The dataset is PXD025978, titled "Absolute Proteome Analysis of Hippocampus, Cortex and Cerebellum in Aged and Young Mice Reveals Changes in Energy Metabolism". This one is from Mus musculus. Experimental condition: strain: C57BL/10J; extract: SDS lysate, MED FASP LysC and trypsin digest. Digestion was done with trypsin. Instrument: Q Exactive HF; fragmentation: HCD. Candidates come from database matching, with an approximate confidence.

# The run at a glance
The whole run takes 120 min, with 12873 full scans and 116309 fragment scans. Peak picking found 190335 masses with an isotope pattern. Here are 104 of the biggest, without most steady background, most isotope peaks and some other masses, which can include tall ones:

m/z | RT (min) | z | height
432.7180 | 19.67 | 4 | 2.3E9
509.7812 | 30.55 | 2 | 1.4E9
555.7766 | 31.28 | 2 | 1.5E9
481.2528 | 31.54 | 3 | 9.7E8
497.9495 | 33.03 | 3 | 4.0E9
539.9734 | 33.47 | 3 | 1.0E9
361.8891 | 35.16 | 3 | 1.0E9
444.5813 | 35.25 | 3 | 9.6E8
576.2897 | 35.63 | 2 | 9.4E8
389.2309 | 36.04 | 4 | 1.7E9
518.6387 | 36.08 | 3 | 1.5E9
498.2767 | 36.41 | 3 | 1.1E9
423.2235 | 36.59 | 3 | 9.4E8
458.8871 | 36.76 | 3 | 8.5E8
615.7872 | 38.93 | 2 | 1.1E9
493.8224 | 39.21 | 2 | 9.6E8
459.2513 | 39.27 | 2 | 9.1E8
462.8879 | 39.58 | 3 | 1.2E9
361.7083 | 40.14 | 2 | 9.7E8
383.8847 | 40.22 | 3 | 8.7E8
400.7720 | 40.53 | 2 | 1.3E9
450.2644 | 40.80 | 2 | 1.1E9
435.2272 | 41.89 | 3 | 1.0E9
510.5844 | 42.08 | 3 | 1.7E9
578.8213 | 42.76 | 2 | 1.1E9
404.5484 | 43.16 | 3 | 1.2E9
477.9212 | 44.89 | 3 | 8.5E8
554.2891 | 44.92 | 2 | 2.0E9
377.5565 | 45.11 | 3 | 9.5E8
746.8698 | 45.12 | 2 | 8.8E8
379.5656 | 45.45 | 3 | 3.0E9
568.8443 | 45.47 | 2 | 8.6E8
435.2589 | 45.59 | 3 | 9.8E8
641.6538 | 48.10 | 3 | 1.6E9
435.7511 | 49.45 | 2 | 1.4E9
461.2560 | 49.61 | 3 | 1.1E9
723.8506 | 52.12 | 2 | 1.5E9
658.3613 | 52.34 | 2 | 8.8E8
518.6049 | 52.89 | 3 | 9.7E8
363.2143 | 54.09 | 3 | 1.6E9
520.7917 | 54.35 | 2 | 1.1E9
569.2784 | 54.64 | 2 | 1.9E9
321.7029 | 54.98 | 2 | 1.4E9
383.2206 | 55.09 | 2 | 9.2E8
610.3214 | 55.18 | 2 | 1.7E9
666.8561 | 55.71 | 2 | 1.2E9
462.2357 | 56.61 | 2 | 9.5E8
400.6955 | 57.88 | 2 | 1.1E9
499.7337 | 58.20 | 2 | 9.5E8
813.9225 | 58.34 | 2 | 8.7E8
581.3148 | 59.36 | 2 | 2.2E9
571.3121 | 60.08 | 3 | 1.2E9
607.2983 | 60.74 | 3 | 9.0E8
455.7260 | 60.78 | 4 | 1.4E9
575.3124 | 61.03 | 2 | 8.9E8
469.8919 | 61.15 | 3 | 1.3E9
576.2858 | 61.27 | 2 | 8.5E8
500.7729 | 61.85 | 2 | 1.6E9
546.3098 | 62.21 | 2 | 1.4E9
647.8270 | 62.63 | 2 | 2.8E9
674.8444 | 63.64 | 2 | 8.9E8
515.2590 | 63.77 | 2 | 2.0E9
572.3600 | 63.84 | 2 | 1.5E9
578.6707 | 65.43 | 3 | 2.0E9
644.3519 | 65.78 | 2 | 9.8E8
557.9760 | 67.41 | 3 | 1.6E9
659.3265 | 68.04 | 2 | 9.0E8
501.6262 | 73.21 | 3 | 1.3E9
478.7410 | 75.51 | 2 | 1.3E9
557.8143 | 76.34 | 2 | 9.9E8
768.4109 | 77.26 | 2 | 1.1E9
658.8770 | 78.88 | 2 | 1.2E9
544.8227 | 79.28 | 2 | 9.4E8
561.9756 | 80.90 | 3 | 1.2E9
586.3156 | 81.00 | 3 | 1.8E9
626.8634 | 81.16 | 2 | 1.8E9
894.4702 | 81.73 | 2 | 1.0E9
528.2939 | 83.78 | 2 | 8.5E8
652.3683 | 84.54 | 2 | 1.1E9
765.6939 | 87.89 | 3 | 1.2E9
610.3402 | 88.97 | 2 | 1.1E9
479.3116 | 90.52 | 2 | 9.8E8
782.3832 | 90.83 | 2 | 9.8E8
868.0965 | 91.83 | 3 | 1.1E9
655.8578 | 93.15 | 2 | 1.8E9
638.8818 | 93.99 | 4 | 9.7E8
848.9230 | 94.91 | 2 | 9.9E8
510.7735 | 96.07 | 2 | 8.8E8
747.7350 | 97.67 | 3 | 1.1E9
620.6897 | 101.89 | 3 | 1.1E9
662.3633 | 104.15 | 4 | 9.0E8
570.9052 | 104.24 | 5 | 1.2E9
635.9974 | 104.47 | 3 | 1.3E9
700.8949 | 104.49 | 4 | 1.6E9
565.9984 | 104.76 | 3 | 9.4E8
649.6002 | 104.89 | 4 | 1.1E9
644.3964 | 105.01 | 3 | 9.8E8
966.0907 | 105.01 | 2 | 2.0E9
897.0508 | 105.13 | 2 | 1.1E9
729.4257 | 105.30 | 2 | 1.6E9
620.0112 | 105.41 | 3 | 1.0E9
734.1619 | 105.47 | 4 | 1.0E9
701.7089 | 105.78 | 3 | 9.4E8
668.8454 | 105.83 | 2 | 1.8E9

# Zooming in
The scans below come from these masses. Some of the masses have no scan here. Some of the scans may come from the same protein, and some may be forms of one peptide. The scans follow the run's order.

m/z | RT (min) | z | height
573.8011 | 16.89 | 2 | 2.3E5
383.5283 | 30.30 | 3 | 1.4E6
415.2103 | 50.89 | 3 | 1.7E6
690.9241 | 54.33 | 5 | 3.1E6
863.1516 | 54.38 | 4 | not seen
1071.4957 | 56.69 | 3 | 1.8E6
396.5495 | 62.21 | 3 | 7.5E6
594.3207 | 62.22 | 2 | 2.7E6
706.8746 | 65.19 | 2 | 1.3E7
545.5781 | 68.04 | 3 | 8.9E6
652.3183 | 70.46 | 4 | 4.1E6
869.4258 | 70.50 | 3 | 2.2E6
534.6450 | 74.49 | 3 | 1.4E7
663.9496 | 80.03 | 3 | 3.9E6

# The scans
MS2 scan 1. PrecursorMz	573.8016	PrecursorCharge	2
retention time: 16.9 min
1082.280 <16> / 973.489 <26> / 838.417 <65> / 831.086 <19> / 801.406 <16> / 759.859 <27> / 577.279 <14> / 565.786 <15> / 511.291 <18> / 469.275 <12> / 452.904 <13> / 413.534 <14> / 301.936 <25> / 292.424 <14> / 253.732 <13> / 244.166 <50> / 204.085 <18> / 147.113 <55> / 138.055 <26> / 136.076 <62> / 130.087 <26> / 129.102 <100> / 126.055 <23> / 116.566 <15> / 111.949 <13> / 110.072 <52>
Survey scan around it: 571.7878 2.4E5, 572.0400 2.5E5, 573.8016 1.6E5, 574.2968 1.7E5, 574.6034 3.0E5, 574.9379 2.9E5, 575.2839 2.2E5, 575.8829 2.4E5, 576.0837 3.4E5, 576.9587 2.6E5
Matches: unassigned

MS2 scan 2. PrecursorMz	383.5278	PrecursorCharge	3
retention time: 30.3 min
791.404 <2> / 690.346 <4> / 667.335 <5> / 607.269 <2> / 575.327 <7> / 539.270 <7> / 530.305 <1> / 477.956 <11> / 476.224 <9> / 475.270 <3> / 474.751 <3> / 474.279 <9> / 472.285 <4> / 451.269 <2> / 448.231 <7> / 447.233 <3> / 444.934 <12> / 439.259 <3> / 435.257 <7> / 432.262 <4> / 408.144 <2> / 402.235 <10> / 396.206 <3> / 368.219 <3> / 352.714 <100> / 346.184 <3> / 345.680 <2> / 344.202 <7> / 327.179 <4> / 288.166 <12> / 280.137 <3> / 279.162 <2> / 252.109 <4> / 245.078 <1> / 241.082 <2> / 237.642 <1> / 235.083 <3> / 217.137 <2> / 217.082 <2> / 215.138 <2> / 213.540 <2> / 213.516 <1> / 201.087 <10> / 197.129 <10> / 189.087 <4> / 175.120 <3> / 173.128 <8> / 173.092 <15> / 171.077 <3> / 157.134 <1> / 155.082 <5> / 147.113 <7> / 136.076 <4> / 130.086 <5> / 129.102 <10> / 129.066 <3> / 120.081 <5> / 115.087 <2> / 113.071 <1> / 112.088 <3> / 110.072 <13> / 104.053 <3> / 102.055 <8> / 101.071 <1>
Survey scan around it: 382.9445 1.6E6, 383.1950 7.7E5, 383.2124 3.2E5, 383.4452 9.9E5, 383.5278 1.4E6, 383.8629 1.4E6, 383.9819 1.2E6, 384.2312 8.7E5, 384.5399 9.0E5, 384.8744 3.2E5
Matches: {"AEEDPRLYR": "90%"}
Protein: Membrane-associated phosphatidylinositol transfer protein 1 (Pitpnm1, O35954)
Labelled peaks:
791.404 <2> ? / 690.346 <4> ? / 667.335 <5> ? / 607.269 <2> ? / 575.327 <7> ? / 539.270 <7> y8²⁺ / 530.305 <1> ? / 477.956 <11> ? / 476.224 <9> ? / 475.270 <3> ? / 474.751 <3> y7²⁺ / 474.279 <9> ? / 472.285 <4> ? / 451.269 <2> y3 / 448.231 <7> ? / 447.233 <3> ? / 444.934 <12> ? / 439.259 <3> ? / 435.257 <7> ? / 432.262 <4> ? / 408.144 <2> ? / 402.235 <10> ? / 396.206 <3> ? / 368.219 <3> ? / 352.714 <100> y5²⁺ / 346.184 <3> ? / 345.680 <2> ? / 344.202 <7> y5-NH3²⁺ / 327.179 <4> ? / 288.166 <12> ? / 280.137 <3> ? / 279.162 <2> ? / 252.109 <4> ? / 245.078 <1> ? / 241.082 <2> ? / 237.642 <1> ? / 235.083 <3> ? / 217.137 <2> ? / 217.082 <2> ? / 215.138 <2> ? / 213.540 <2> ? / 213.516 <1> ? / 201.087 <10> b2 / 197.129 <10> ? / 189.087 <4> ? / 175.120 <3> y1 / 173.128 <8> ? / 173.092 <15> a2 / 171.077 <3> ? / 157.134 <1> ? / 155.082 <5> ? / 147.113 <7> ? / 136.076 <4> imm. Y / 130.086 <5> ? / 129.102 <10> ? / 129.066 <3> ? / 120.081 <5> ? / 115.087 <2> ? / 113.071 <1> ? / 112.088 <3> imm. R-NH3 / 110.072 <13> ? / 104.053 <3> ? / 102.055 <8> imm. E / 101.071 <1> ?

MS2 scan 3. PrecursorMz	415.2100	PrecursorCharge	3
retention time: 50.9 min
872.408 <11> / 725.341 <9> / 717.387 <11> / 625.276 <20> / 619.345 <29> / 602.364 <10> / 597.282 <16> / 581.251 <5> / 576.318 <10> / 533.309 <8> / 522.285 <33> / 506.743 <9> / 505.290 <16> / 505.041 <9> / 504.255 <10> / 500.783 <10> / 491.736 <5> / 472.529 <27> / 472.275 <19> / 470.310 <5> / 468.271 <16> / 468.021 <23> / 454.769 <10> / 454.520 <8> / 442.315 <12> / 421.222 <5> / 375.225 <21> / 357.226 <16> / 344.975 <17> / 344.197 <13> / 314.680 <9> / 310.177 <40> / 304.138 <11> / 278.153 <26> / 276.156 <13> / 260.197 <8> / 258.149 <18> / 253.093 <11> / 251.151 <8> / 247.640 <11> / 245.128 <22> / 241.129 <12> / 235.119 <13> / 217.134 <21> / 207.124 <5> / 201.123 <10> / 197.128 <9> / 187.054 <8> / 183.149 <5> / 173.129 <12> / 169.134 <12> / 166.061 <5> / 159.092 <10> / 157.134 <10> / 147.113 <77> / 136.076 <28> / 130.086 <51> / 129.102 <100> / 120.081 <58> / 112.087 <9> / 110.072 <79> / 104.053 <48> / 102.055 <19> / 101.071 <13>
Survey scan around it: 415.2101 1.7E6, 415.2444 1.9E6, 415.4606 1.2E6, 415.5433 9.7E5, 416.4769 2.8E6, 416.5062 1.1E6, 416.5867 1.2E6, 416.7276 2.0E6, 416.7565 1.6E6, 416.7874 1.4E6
Matches: {"TRYTCPFVEK": "99%"}
Protein: Membrane-associated phosphatidylinositol transfer protein 1 (Pitpnm1, O35954)
Labelled peaks:
872.408 <11> ? / 725.341 <9> ? / 717.387 <11> ? / 625.276 <20> b5 / 619.345 <29> y5 / 602.364 <10> ? / 597.282 <16> a5 / 581.251 <5> ? / 576.318 <10> ? / 533.309 <8> ? / 522.285 <33> ? / 506.743 <9> ? / 505.290 <16> ? / 505.041 <9> ? / 504.255 <10> b4-H2O / 500.783 <10> ? / 491.736 <5> ? / 472.529 <27> ? / 472.275 <19> ? / 470.310 <5> ? / 468.271 <16> ? / 468.021 <23> ? / 454.769 <10> ? / 454.520 <8> ? / 442.315 <12> ? / 421.222 <5> b3 / 375.225 <21> y3 / 357.226 <16> ? / 344.975 <17> ? / 344.197 <13> int(PFV) / 314.680 <9> ? / 310.177 <40> y5²⁺ / 304.138 <11> b5-H2O²⁺ / 278.153 <26> ? / 276.156 <13> y2 / 260.197 <8> ? / 258.149 <18> y2-H2O / 253.093 <11> ? / 251.151 <8> ? / 247.640 <11> ? / 245.128 <22> ? / 241.129 <12> b2-NH3 / 235.119 <13> ? / 217.134 <21> ? / 207.124 <5> ? / 201.123 <10> ? / 197.128 <9> ? / 187.054 <8> ? / 183.149 <5> ? / 173.129 <12> ? / 169.134 <12> ? / 166.061 <5> ? / 159.092 <10> ? / 157.134 <10> ? / 147.113 <77> y1 / 136.076 <28> imm. Y / 130.086 <51> y1-NH3 / 129.102 <100> y1-H2O / 120.081 <58> imm. F / 112.087 <9> imm. R-NH3 / 110.072 <79> ? / 104.053 <48> ? / 102.055 <19> imm. E / 101.071 <13> ?

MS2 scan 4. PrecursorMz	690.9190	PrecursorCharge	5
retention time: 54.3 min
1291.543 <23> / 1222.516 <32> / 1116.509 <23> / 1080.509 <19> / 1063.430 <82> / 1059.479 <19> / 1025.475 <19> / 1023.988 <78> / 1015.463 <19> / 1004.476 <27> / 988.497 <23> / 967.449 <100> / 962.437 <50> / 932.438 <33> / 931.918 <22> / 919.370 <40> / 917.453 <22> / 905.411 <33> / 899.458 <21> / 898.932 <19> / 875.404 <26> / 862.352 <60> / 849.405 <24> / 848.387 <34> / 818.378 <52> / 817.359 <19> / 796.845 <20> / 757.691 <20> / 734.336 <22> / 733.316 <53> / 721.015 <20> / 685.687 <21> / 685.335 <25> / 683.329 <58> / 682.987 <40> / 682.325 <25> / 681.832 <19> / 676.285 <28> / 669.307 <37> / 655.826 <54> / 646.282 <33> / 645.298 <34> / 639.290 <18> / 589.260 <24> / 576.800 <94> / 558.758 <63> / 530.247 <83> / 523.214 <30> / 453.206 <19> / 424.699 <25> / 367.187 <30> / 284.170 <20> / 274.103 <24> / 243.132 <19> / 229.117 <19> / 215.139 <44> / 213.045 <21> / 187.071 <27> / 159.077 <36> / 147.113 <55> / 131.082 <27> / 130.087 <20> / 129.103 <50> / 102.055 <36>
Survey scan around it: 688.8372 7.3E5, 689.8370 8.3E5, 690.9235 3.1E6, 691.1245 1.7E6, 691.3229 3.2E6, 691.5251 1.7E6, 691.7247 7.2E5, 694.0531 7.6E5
Matches: {"SREESSGEGSGVEILANRPYTDGPGGN[Deamidated]GQYTHK": "85%"}
Protein: Membrane-associated phosphatidylinositol transfer protein 1 (Pitpnm1, O35954)
Labelled peaks:
1291.543 <23> b13 / 1222.516 <32> ? / 1116.509 <23> y11 / 1080.509 <19> y20²⁺ / 1063.430 <82> b11 / 1059.479 <19> y10 / 1025.475 <19> ? / 1023.988 <78> y19²⁺ / 1015.463 <19> y19-NH3²⁺ / 1004.476 <27> ? / 988.497 <23> ? / 967.449 <100> y18²⁺ / 962.437 <50> y9 / 932.438 <33> ? / 931.918 <22> y17²⁺ / 919.370 <40> b9 / 917.453 <22> ? / 905.411 <33> y8 / 899.458 <21> ? / 898.932 <19> ? / 875.404 <26> ? / 862.352 <60> b8 / 849.405 <24> b25³⁺ / 848.387 <34> y7 / 818.378 <52> ? / 817.359 <19> ? / 796.845 <20> y15²⁺ / 757.691 <20> ? / 734.336 <22> ? / 733.316 <53> b7 / 721.015 <20> ? / 685.687 <21> ? / 685.335 <25> ? / 683.329 <58> ? / 682.987 <40> y19³⁺ / 682.325 <25> ? / 681.832 <19> ? / 676.285 <28> b6 / 669.307 <37> ? / 655.826 <54> ? / 646.282 <33> b13²⁺ / 645.298 <34> y18³⁺ / 639.290 <18> ? / 589.260 <24> b5 / 576.800 <94> ? / 558.758 <63> y11²⁺ / 530.247 <83> y10²⁺ / 523.214 <30> b11-H2O²⁺ / 453.206 <19> y8²⁺ / 424.699 <25> y7²⁺ / 367.187 <30> y6²⁺ / 284.170 <20> y2 / 274.103 <24> int(SGE) / 243.132 <19> int(EI) / 229.117 <19> int(VE) / 215.139 <44> int(EI-CO) / 213.045 <21> ? / 187.071 <27> int(GE) / 159.077 <36> int(GE-CO) / 147.113 <55> y1 / 131.082 <27> ? / 130.087 <20> y1-NH3 / 129.103 <50> y1-H2O / 102.055 <36> imm. E

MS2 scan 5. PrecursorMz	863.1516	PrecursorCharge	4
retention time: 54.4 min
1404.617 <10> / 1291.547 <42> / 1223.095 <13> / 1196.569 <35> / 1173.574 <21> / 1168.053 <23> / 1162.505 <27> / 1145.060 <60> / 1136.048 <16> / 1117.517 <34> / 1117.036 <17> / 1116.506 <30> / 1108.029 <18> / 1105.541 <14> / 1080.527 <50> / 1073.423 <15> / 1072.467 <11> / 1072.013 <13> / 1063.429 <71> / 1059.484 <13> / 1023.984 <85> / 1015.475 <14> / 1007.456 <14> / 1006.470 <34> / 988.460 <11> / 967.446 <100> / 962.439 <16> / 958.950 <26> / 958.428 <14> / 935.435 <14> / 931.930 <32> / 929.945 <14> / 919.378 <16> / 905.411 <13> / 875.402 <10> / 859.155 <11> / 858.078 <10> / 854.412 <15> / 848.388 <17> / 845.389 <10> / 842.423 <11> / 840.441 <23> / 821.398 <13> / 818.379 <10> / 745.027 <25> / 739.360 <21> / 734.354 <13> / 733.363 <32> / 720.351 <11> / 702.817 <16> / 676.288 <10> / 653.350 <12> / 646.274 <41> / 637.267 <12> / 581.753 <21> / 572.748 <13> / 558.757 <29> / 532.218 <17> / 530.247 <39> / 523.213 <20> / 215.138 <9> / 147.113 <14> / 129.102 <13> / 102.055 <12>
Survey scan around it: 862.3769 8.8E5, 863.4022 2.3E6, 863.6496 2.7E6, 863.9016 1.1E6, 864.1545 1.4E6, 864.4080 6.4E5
Compared with scan 4, this peptide measures about 0.98 Da lighter. The peaks in common include that scan's b6, b9, b11, b13, b13²⁺ and y1.
Matches: {"SREESSGEGSGVEILANRPYTDGPGGNGQYTHK": "90%"}
Protein: Membrane-associated phosphatidylinositol transfer protein 1 (Pitpnm1, O35954)
Labelled peaks:
1404.617 <10> b14 / 1291.547 <42> b13 / 1223.095 <13> ? / 1196.569 <35> b23²⁺ / 1173.574 <21> ? / 1168.053 <23> b22²⁺ / 1162.505 <27> b12 / 1145.060 <60> ? / 1136.048 <16> y21-NH3²⁺ / 1117.517 <34> ? / 1117.036 <17> ? / 1116.506 <30> ? / 1108.029 <18> ? / 1105.541 <14> ? / 1080.527 <50> ? / 1073.423 <15> ? / 1072.467 <11> ? / 1072.013 <13> ? / 1063.429 <71> b11 / 1059.484 <13> ? / 1023.984 <85> ? / 1015.475 <14> ? / 1007.456 <14> ? / 1006.470 <34> ? / 988.460 <11> ? / 967.446 <100> ? / 962.439 <16> ? / 958.950 <26> ? / 958.428 <14> y18-NH3²⁺ / 935.435 <14> ? / 931.930 <32> ? / 929.945 <14> b18²⁺ / 919.378 <16> b9 / 905.411 <13> ? / 875.402 <10> ? / 859.155 <11> ? / 858.078 <10> ? / 854.412 <15> ? / 848.388 <17> ? / 845.389 <10> ? / 842.423 <11> ? / 840.441 <23> ? / 821.398 <13> ? / 818.379 <10> ? / 745.027 <25> ? / 739.360 <21> ? / 734.354 <13> ? / 733.363 <32> y6 / 720.351 <11> y20³⁺ / 702.817 <16> b14²⁺ / 676.288 <10> b6 / 653.350 <12> ? / 646.274 <41> b13²⁺ / 637.267 <12> b13-H2O²⁺ / 581.753 <21> b12²⁺ / 572.748 <13> b12-H2O²⁺ / 558.757 <29> ? / 532.218 <17> b11²⁺ / 530.247 <39> ? / 523.213 <20> b11-H2O²⁺ / 215.138 <9> ? / 147.113 <14> y1 / 129.102 <13> y1-H2O / 102.055 <12> imm. E

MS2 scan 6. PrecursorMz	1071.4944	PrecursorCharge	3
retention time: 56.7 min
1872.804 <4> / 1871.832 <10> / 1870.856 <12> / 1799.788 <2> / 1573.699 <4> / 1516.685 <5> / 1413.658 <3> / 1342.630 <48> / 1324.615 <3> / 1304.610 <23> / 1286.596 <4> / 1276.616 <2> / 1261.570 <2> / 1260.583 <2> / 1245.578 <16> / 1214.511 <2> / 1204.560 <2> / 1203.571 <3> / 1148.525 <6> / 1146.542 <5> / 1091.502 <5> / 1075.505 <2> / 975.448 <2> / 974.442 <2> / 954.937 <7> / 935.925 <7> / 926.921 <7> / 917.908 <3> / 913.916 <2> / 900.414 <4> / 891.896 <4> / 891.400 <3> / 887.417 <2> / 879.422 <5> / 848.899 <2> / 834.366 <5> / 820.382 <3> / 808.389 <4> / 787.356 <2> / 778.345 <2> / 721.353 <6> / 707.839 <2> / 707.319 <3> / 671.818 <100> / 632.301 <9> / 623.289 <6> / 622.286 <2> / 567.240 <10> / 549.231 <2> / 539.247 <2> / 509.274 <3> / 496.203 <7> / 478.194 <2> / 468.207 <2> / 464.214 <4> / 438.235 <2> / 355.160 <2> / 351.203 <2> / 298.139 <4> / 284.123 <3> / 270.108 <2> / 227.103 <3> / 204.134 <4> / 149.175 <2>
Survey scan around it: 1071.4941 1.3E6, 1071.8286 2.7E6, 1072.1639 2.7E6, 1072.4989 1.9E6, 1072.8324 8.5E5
Matches: {"SSTEARPGTSTAGTPDGPEAPPGPDASPDASFGK": "99%"}
Protein: Membrane-associated phosphatidylinositol transfer protein 1 (Pitpnm1, O35954)
Labelled peaks:
1872.804 <4> ? / 1871.832 <10> ? / 1870.856 <12> b20 / 1799.788 <2> b19 / 1573.699 <4> b17 / 1516.685 <5> b16 / 1413.658 <3> y15 / 1342.630 <48> y14 / 1324.615 <3> y14-H2O / 1304.610 <23> b14 / 1286.596 <4> b14-H2O / 1276.616 <2> a14 / 1261.570 <2> ? / 1260.583 <2> ? / 1245.578 <16> y13 / 1214.511 <2> ? / 1204.560 <2> ? / 1203.571 <3> b13 / 1148.525 <6> y12 / 1146.542 <5> b12 / 1091.502 <5> y11 / 1075.505 <2> b11 / 975.448 <2> b21-H2O²⁺ / 974.442 <2> ? / 954.937 <7> y20²⁺ / 935.925 <7> b20²⁺ / 926.921 <7> b20-H2O²⁺ / 917.908 <3> ? / 913.916 <2> ? / 900.414 <4> b19²⁺ / 891.896 <4> b19-NH3²⁺ / 891.400 <3> b19-H2O²⁺ / 887.417 <2> b9 / 879.422 <5> y9 / 848.899 <2> y18²⁺ / 834.366 <5> ? / 820.382 <3> y17²⁺ / 808.389 <4> y8 / 787.356 <2> b17²⁺ / 778.345 <2> b17-H2O²⁺ / 721.353 <6> y7 / 707.839 <2> ? / 707.319 <3> ? / 671.818 <100> y14²⁺ / 632.301 <9> b6 / 623.289 <6> y13²⁺ / 622.286 <2> ? / 567.240 <10> int(PDGPEA) / 549.231 <2> ? / 539.247 <2> ? / 509.274 <3> y5 / 496.203 <7> int(PDGPE) / 478.194 <2> ? / 468.207 <2> int(PDASP) / 464.214 <4> int(PPGPD) / 438.235 <2> y4 / 355.160 <2> int(GPEA) / 351.203 <2> y3 / 298.139 <4> int(PEA) / 284.123 <3> int(GPE) / 270.108 <2> int(PDG) / 227.103 <3> int(PE) / 204.134 <4> y2 / 149.175 <2> ?

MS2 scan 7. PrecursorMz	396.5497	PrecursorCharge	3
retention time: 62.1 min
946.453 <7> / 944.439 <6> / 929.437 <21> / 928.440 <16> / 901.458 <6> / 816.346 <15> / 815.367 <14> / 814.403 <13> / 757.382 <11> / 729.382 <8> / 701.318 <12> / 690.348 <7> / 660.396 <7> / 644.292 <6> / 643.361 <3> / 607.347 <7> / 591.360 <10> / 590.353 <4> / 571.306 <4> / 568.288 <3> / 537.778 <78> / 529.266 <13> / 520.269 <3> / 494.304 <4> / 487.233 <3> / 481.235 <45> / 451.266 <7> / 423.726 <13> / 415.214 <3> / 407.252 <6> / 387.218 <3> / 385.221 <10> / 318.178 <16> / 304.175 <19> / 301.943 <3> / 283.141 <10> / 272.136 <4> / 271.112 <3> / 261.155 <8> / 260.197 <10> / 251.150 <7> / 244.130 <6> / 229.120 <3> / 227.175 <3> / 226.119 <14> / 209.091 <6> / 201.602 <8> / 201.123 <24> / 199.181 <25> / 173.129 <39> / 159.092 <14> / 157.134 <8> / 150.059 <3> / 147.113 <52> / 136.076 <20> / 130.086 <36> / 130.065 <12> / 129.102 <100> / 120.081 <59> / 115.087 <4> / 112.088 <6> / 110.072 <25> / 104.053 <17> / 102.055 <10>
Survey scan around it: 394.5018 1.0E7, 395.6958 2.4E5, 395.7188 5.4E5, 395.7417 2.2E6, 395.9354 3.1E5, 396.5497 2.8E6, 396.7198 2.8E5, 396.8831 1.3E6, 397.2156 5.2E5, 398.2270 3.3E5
Matches: {"ILDRWWGNK": "99%"}
Protein: Membrane-associated phosphatidylinositol transfer protein 1 (Pitpnm1, O35954)
Labelled peaks:
946.453 <7> ? / 944.439 <6> y7-NH3 / 929.437 <21> ? / 928.440 <16> ? / 901.458 <6> ? / 816.346 <15> ? / 815.367 <14> ? / 814.403 <13> ? / 757.382 <11> ? / 729.382 <8> ? / 701.318 <12> ? / 690.348 <7> y5 / 660.396 <7> ? / 644.292 <6> int(DRWW) / 643.361 <3> ? / 607.347 <7> ? / 591.360 <10> ? / 590.353 <4> ? / 571.306 <4> ? / 568.288 <3> ? / 537.778 <78> y8²⁺ / 529.266 <13> y8-NH3²⁺ / 520.269 <3> ? / 494.304 <4> ? / 487.233 <3> y4-NH3 / 481.235 <45> y7²⁺ / 451.266 <7> ? / 423.726 <13> y6²⁺ / 415.214 <3> y6-NH3²⁺ / 407.252 <6> ? / 387.218 <3> ? / 385.221 <10> int(LDR) / 318.178 <16> y3 / 304.175 <19> ? / 301.943 <3> ? / 283.141 <10> ? / 272.136 <4> ? / 271.112 <3> ? / 261.155 <8> y2 / 260.197 <10> ? / 251.150 <7> ? / 244.130 <6> y2-NH3 / 229.120 <3> ? / 227.175 <3> b2 / 226.119 <14> ? / 209.091 <6> ? / 201.602 <8> ? / 201.123 <24> ? / 199.181 <25> a2 / 173.129 <39> ? / 159.092 <14> imm. W / 157.134 <8> ? / 150.059 <3> ? / 147.113 <52> y1 / 136.076 <20> ? / 130.086 <36> y1-NH3 / 130.065 <12> ? / 129.102 <100> y1-H2O / 120.081 <59> ? / 115.087 <4> ? / 112.088 <6> imm. R-NH3 / 110.072 <25> ? / 104.053 <17> ? / 102.055 <10> ?

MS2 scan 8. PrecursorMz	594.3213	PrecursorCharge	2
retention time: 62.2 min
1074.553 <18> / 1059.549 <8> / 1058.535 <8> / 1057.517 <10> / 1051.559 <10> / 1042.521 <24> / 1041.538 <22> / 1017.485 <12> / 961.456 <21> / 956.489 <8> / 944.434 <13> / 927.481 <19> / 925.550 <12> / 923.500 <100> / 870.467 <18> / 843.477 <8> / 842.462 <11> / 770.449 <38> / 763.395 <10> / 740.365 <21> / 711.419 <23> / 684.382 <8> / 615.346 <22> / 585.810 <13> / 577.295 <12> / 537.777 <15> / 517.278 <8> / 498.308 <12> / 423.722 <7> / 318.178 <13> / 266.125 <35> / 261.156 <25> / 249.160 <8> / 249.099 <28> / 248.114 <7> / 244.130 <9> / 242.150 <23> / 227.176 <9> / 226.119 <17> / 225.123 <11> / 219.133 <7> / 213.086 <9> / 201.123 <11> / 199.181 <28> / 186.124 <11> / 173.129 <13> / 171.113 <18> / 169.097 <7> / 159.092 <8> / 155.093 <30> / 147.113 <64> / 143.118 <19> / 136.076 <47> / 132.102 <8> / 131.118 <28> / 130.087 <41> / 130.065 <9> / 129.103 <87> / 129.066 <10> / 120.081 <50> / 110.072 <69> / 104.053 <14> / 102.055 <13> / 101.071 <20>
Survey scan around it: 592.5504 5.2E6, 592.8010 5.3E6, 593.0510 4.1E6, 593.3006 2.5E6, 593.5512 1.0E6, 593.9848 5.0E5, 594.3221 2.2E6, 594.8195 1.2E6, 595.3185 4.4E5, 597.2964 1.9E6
Same neutral mass as scan 7, in a different charge state and at about the same time. Shared peaks include scan 7's b2, y1, y2, y3, y6²⁺ and y8²⁺.
Matches: {"ILDRWWGNK": "99%"}
Protein: Membrane-associated phosphatidylinositol transfer protein 1 (Pitpnm1, O35954)
Labelled peaks:
1074.553 <18> y8 / 1059.549 <8> ? / 1058.535 <8> ? / 1057.517 <10> y8-NH3 / 1051.559 <10> ? / 1042.521 <24> ? / 1041.538 <22> b8 / 1017.485 <12> ? / 961.456 <21> y7 / 956.489 <8> ? / 944.434 <13> y7-NH3 / 927.481 <19> b7 / 925.550 <12> ? / 923.500 <100> ? / 870.467 <18> b6 / 843.477 <8> ? / 842.462 <11> ? / 770.449 <38> ? / 763.395 <10> ? / 740.365 <21> ? / 711.419 <23> ? / 684.382 <8> b5 / 615.346 <22> ? / 585.810 <13> parent-NH3²⁺ / 577.295 <12> ? / 537.777 <15> y8²⁺ / 517.278 <8> ? / 498.308 <12> b4 / 423.722 <7> y6²⁺ / 318.178 <13> y3 / 266.125 <35> ? / 261.156 <25> y2 / 249.160 <8> ? / 249.099 <28> ? / 248.114 <7> ? / 244.130 <9> y2-NH3 / 242.150 <23> ? / 227.176 <9> b2 / 226.119 <17> ? / 225.123 <11> ? / 219.133 <7> ? / 213.086 <9> ? / 201.123 <11> ? / 199.181 <28> a2 / 186.124 <11> ? / 173.129 <13> ? / 171.113 <18> ? / 169.097 <7> ? / 159.092 <8> imm. W / 155.093 <30> ? / 147.113 <64> y1 / 143.118 <19> ? / 136.076 <47> ? / 132.102 <8> ? / 131.118 <28> ? / 130.087 <41> y1-NH3 / 130.065 <9> ? / 129.103 <87> y1-H2O / 129.066 <10> ? / 120.081 <50> ? / 110.072 <69> ? / 104.053 <14> ? / 102.055 <13> ? / 101.071 <20> ?

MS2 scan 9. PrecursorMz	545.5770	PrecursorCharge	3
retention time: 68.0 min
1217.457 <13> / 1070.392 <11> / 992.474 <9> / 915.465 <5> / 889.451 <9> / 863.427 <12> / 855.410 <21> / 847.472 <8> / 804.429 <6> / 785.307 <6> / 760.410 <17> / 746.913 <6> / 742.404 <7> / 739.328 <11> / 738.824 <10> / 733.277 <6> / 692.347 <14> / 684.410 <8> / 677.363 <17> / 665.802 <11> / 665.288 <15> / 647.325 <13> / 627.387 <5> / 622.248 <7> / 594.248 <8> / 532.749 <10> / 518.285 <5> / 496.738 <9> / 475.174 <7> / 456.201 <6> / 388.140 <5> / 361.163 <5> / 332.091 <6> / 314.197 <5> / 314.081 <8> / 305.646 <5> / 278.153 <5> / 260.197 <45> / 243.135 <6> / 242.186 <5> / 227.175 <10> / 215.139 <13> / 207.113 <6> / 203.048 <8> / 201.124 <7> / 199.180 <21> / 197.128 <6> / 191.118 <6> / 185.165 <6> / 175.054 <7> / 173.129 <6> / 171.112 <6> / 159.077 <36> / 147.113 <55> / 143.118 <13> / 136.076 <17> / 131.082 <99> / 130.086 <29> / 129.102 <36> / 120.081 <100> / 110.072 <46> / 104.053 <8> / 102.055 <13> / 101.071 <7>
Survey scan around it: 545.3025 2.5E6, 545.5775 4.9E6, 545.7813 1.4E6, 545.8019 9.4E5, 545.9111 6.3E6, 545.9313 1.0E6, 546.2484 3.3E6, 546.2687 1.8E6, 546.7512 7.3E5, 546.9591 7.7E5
Matches: {"SAFSCFHYSTEDIK": "99%"}
Protein: Mitochondrial intermembrane space import and assembly protein 40 (Chchd4, Q8VEA4)
Labelled peaks:
1217.457 <13> ? / 1070.392 <11> ? / 992.474 <9> y8 / 915.465 <5> ? / 889.451 <9> ? / 863.427 <12> ? / 855.410 <21> y7 / 847.472 <8> ? / 804.429 <6> ? / 785.307 <6> ? / 760.410 <17> ? / 746.913 <6> ? / 742.404 <7> ? / 739.328 <11> y12²⁺+i / 738.824 <10> y12²⁺ / 733.277 <6> ? / 692.347 <14> y6 / 684.410 <8> ? / 677.363 <17> ? / 665.802 <11> ? / 665.288 <15> y11²⁺ / 647.325 <13> ? / 627.387 <5> ? / 622.248 <7> ? / 594.248 <8> ? / 532.749 <10> ? / 518.285 <5> ? / 496.738 <9> y8²⁺ / 475.174 <7> int(SCFH) / 456.201 <6> ? / 388.140 <5> ? / 361.163 <5> ? / 332.091 <6> ? / 314.197 <5> ? / 314.081 <8> ? / 305.646 <5> ? / 278.153 <5> a3 / 260.197 <45> y2 / 243.135 <6> ? / 242.186 <5> y2-H2O / 227.175 <10> ? / 215.139 <13> ? / 207.113 <6> ? / 203.048 <8> ? / 201.124 <7> ? / 199.180 <21> ? / 197.128 <6> ? / 191.118 <6> ? / 185.165 <6> ? / 175.054 <7> ? / 173.129 <6> ? / 171.112 <6> ? / 159.077 <36> b2 / 147.113 <55> y1 / 143.118 <13> ? / 136.076 <17> imm. Y / 131.082 <99> a2 / 130.086 <29> y1-NH3 / 129.102 <36> y1-H2O / 120.081 <100> imm. F / 110.072 <46> imm. H / 104.053 <8> ? / 102.055 <13> imm. E / 101.071 <7> ?

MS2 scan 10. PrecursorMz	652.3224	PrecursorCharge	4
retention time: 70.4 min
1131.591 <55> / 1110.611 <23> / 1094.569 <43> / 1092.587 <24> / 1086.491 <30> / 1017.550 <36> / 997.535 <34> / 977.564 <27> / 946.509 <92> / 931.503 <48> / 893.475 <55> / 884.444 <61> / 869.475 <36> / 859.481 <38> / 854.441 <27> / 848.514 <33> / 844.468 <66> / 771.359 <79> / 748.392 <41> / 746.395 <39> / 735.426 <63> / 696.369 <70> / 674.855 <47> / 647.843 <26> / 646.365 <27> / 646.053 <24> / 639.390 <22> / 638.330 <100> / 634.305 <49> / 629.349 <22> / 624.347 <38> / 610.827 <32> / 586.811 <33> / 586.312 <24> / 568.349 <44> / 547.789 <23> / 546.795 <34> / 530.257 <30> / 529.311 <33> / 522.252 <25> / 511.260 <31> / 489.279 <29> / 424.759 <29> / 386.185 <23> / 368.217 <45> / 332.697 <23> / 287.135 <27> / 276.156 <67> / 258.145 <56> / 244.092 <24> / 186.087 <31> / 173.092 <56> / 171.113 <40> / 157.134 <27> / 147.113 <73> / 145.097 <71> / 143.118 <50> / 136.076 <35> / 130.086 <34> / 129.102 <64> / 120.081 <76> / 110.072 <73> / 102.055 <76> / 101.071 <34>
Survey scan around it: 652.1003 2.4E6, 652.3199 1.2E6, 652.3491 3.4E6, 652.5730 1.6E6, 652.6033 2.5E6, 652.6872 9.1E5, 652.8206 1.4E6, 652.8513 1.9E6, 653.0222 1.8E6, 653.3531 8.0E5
Matches: {"ERPQLTECEEPSIYSPAFPREK": "99%"}
Protein: Membrane-associated phosphatidylinositol transfer protein 1 (Pitpnm1, O35954)
Labelled peaks:
1131.591 <55> ? / 1110.611 <23> ? / 1094.569 <43> y9 / 1092.587 <24> ? / 1086.491 <30> b9 / 1017.550 <36> ? / 997.535 <34> ? / 977.564 <27> ? / 946.509 <92> ? / 931.503 <48> y8 / 893.475 <55> ? / 884.444 <61> ? / 869.475 <36> ? / 859.481 <38> ? / 854.441 <27> b7 / 848.514 <33> ? / 844.468 <66> y7 / 771.359 <79> ? / 748.392 <41> ? / 746.395 <39> ? / 735.426 <63> ? / 696.369 <70> y12²⁺ / 674.855 <47> ? / 647.843 <26> y11²⁺ / 646.365 <27> ? / 646.053 <24> ? / 639.390 <22> ? / 638.330 <100> ? / 634.305 <49> ? / 629.349 <22> ? / 624.347 <38> b5 / 610.827 <32> ? / 586.811 <33> ? / 586.312 <24> ? / 568.349 <44> ? / 547.789 <23> y9²⁺ / 546.795 <34> ? / 530.257 <30> ? / 529.311 <33> y4 / 522.252 <25> ? / 511.260 <31> b4 / 489.279 <29> ? / 424.759 <29> ? / 386.185 <23> ? / 368.217 <45> ? / 332.697 <23> ? / 287.135 <27> ? / 276.156 <67> y2 / 258.145 <56> y2-H2O / 244.092 <24> ? / 186.087 <31> ? / 173.092 <56> ? / 171.113 <40> ? / 157.134 <27> ? / 147.113 <73> y1 / 145.097 <71> ? / 143.118 <50> ? / 136.076 <35> imm. Y / 130.086 <34> y1-NH3 / 129.102 <64> y1-H2O / 120.081 <76> imm. F / 110.072 <73> ? / 102.055 <76> a1 / 101.071 <34> imm. Q
Likely also present: LAHRVSALEDQQFLIIHATADEK (4+), giving y6 at 634.305, b7 at 735.426, y7 at 771.359, b8 at 848.514, y8 at 884.444, y9 at 997.535, b10 at 1092.587, y10 at 1110.611

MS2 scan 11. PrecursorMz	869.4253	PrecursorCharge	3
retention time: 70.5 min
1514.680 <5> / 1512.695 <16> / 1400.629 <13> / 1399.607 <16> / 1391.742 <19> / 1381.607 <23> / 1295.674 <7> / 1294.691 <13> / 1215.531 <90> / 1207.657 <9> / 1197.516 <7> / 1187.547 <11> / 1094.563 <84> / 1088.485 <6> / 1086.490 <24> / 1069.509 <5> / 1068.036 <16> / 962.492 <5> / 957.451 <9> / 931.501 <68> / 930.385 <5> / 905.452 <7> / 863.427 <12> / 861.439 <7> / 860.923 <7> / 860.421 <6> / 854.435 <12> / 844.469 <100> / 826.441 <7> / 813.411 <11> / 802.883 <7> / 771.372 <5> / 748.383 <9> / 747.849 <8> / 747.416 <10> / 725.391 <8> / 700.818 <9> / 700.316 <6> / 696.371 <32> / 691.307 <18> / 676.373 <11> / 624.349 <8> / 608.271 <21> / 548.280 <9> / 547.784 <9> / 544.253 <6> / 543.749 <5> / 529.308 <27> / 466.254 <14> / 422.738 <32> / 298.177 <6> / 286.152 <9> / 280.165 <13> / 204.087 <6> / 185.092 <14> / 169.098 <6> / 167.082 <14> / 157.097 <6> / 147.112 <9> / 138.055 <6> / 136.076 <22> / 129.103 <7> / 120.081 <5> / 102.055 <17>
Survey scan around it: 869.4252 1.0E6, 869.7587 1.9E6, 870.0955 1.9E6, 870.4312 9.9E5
Same neutral mass as scan 10, at another charge and at about the same time. Recurring here: that scan's b9, y1, y4, y7, y8, y9, y9²⁺ and y12²⁺.
Matches: {"ERPQLTECEEPSIYSPAFPREK": "99%"}
Protein: Membrane-associated phosphatidylinositol transfer protein 1 (Pitpnm1, O35954)
Labelled peaks:
1514.680 <5> ? / 1512.695 <16> b13 / 1400.629 <13> ? / 1399.607 <16> b12 / 1391.742 <19> y12 / 1381.607 <23> b12-H2O / 1295.674 <7> ? / 1294.691 <13> y11 / 1215.531 <90> b10 / 1207.657 <9> y10 / 1197.516 <7> b10-H2O / 1187.547 <11> ? / 1094.563 <84> y9 / 1088.485 <6> ? / 1086.490 <24> b9 / 1069.509 <5> ? / 1068.036 <16> ? / 962.492 <5> ? / 957.451 <9> b8 / 931.501 <68> y8 / 930.385 <5> ? / 905.452 <7> ? / 863.427 <12> parent-H2O³⁺ / 861.439 <7> ? / 860.923 <7> ? / 860.421 <6> ? / 854.435 <12> b7 / 844.469 <100> y7 / 826.441 <7> a7 / 813.411 <11> ? / 802.883 <7> ? / 771.372 <5> ? / 748.383 <9> ? / 747.849 <8> b13-H2O²⁺ / 747.416 <10> y6 / 725.391 <8> b6 / 700.818 <9> b12²⁺+i / 700.316 <6> b12²⁺ / 696.371 <32> y12²⁺ / 691.307 <18> b12-H2O²⁺ / 676.373 <11> y5 / 624.349 <8> b5 / 608.271 <21> b10²⁺ / 548.280 <9> ? / 547.784 <9> y9²⁺ / 544.253 <6> b9²⁺+i / 543.749 <5> b9²⁺ / 529.308 <27> y4 / 466.254 <14> y8²⁺ / 422.738 <32> y7²⁺ / 298.177 <6> int(PSI) / 286.152 <9> b2 / 280.165 <13> int(PSI-H2O) / 204.087 <6> ? / 185.092 <14> int(PS) / 169.098 <6> int(PA) / 167.082 <14> int(PS-H2O) / 157.097 <6> int(PS-CO) / 147.112 <9> y1 / 138.055 <6> ? / 136.076 <22> imm. Y / 129.103 <7> y1-H2O / 120.081 <5> imm. F / 102.055 <17> a1

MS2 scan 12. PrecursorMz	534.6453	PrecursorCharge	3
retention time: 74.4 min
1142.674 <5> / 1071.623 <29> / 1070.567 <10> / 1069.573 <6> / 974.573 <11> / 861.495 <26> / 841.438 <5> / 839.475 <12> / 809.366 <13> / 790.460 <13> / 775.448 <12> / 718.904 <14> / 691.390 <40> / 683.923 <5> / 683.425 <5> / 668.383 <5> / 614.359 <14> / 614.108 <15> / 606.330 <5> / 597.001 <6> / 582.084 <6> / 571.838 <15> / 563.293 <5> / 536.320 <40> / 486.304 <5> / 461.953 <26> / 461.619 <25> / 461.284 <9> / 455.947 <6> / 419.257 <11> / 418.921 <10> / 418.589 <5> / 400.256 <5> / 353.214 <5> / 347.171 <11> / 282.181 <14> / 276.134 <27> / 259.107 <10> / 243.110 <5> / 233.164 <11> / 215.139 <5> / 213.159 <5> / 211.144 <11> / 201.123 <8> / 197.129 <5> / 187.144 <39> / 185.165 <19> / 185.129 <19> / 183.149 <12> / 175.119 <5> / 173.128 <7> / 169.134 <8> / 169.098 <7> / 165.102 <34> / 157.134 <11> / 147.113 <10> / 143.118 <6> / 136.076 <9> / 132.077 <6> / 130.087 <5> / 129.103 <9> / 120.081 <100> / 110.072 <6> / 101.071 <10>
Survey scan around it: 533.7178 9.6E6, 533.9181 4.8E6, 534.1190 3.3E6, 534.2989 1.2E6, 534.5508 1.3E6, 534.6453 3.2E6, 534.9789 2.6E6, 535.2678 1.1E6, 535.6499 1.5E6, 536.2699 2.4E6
Matches: {"FQAIAPLAVPRYQK": "99%"}
Protein: Membrane-associated phosphatidylinositol transfer protein 1 (Pitpnm1, O35954)
Labelled peaks:
1142.674 <5> y10 / 1071.623 <29> y9 / 1070.567 <10> ? / 1069.573 <6> ? / 974.573 <11> y8 / 861.495 <26> y7 / 841.438 <5> ? / 839.475 <12> ? / 809.366 <13> ? / 790.460 <13> y6 / 775.448 <12> ? / 718.904 <14> ? / 691.390 <40> y5 / 683.923 <5> ? / 683.425 <5> ? / 668.383 <5> ? / 614.359 <14> ? / 614.108 <15> ? / 606.330 <5> ? / 597.001 <6> ? / 582.084 <6> ? / 571.838 <15> y10²⁺ / 563.293 <5> ? / 536.320 <40> y9²⁺ / 486.304 <5> ? / 461.953 <26> ? / 461.619 <25> ? / 461.284 <9> ? / 455.947 <6> ? / 419.257 <11> y11³⁺ / 418.921 <10> ? / 418.589 <5> ? / 400.256 <5> ? / 353.214 <5> ? / 347.171 <11> b3 / 282.181 <14> int(IAP) / 276.134 <27> b2 / 259.107 <10> b2-NH3 / 243.110 <5> ? / 233.164 <11> ? / 215.139 <5> ? / 213.159 <5> ? / 211.144 <11> int(PL) / 201.123 <8> ? / 197.129 <5> int(VP) / 187.144 <39> ? / 185.165 <19> ? / 185.129 <19> int(AI) / 183.149 <12> int(PL-CO) / 175.119 <5> ? / 173.128 <7> ? / 169.134 <8> int(VP-CO) / 169.098 <7> int(AP) / 165.102 <34> ? / 157.134 <11> int(AI-CO) / 147.113 <10> y1 / 143.118 <6> ? / 136.076 <9> imm. Y / 132.077 <6> ? / 130.087 <5> y1-NH3 / 129.103 <9> y1-H2O / 120.081 <100> imm. F / 110.072 <6> ? / 101.071 <10> imm. Q

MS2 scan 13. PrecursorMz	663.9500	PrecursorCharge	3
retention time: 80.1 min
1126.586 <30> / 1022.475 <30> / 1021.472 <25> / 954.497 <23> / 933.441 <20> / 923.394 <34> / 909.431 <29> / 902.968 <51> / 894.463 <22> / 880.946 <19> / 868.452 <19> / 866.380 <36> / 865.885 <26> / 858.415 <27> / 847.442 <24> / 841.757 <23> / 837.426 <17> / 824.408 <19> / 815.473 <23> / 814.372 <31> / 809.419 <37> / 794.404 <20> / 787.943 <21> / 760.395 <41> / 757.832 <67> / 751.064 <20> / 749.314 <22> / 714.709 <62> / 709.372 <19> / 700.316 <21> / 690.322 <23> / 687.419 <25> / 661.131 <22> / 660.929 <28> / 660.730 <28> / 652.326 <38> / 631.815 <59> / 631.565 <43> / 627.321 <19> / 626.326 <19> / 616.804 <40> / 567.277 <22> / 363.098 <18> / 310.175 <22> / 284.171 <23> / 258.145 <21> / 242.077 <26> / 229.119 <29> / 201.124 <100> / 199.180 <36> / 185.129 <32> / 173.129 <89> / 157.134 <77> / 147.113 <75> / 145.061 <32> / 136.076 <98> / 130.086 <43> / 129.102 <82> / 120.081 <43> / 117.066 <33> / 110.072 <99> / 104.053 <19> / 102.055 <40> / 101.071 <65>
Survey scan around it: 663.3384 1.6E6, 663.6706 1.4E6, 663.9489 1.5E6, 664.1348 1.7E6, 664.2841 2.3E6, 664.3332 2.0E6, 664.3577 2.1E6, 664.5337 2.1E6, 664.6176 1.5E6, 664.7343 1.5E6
Matches: {"GSDCIDQFRAMQECMQK": "90%"}
Protein: Mitochondrial intermembrane space import and assembly protein 40 (Chchd4, Q8VEA4)
Labelled peaks:
1126.586 <30> ? / 1022.475 <30> ? / 1021.472 <25> ? / 954.497 <23> ? / 933.441 <20> ? / 923.394 <34> y15²⁺ / 909.431 <29> ? / 902.968 <51> ? / 894.463 <22> ? / 880.946 <19> ? / 868.452 <19> ? / 866.380 <36> y14²⁺+i / 865.885 <26> y14²⁺ / 858.415 <27> ? / 847.442 <24> ? / 841.757 <23> ? / 837.426 <17> ? / 824.408 <19> ? / 815.473 <23> ? / 814.372 <31> y13²⁺ / 809.419 <37> ? / 794.404 <20> ? / 787.943 <21> ? / 760.395 <41> ? / 757.832 <67> y12²⁺ / 751.064 <20> ? / 749.314 <22> y12-NH3²⁺ / 714.709 <62> ? / 709.372 <19> ? / 700.316 <21> y11²⁺ / 690.322 <23> ? / 687.419 <25> ? / 661.131 <22> ? / 660.929 <28> ? / 660.730 <28> ? / 652.326 <38> ? / 631.815 <59> ? / 631.565 <43> ? / 627.321 <19> ? / 626.326 <19> ? / 616.804 <40> ? / 567.277 <22> ? / 363.098 <18> b4 / 310.175 <22> ? / 284.171 <23> ? / 258.145 <21> y2-NH3 / 242.077 <26> b3-H2O / 229.119 <29> ? / 201.124 <100> ? / 199.180 <36> ? / 185.129 <32> ? / 173.129 <89> ? / 157.134 <77> ? / 147.113 <75> y1 / 145.061 <32> b2 / 136.076 <98> ? / 130.086 <43> y1-NH3 / 129.102 <82> y1-H2O / 120.081 <43> imm. F / 117.066 <33> a2 / 110.072 <99> ? / 104.053 <19> imm. M / 102.055 <40> imm. E / 101.071 <65> imm. Q
Likely also present: DLINRMDYVEINIDHK (3+), giving b2 at 229.119, y2 at 284.171, y5 at 626.326, b7 at 858.415, y7 at 868.452, b8 at 1021.472

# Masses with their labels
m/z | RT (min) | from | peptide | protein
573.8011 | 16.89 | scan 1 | not assigned | -
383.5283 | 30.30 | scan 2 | AEEDPRLYR | Pitpnm1
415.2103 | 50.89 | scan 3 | TRYTCPFVEK | Pitpnm1
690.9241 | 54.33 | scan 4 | SREESSGEGSGVEILANRPYTDGPGGN[Deamidated]GQYTHK | Pitpnm1
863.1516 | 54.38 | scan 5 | SREESSGEGSGVEILANRPYTDGPGGNGQYTHK | Pitpnm1
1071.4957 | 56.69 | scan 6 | SSTEARPGTSTAGTPDGPEAPPGPDASPDASFGK | Pitpnm1
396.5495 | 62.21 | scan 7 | ILDRWWGNK | Pitpnm1
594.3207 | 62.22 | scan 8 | ILDRWWGNK | Pitpnm1
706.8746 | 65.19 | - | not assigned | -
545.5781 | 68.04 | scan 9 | SAFSCFHYSTEDIK | Chchd4
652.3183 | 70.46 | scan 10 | ERPQLTECEEPSIYSPAFPREK | Pitpnm1
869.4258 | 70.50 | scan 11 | ERPQLTECEEPSIYSPAFPREK | Pitpnm1
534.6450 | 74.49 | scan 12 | FQAIAPLAVPRYQK | Pitpnm1
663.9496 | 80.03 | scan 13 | GSDCIDQFRAMQECMQK | Chchd4

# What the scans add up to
- Scans 2, 3, 4, 5, 6, 7, 8, 10, 11 and 12: 7 peptides of Membrane-associated phosphatidylinositol transfer protein 1 (Pitpnm1, O35954). These scans cover residues 29-61, 97-106, 155-163, 274-307, 747-760, 827-835 and 881-902 of its 1243 residues.
- Scans 9 and 13: 2 peptides of Mitochondrial intermembrane space import and assembly protein 40 (Chchd4, Q8VEA4). These scans cover residues 70-100 of its 139 residues.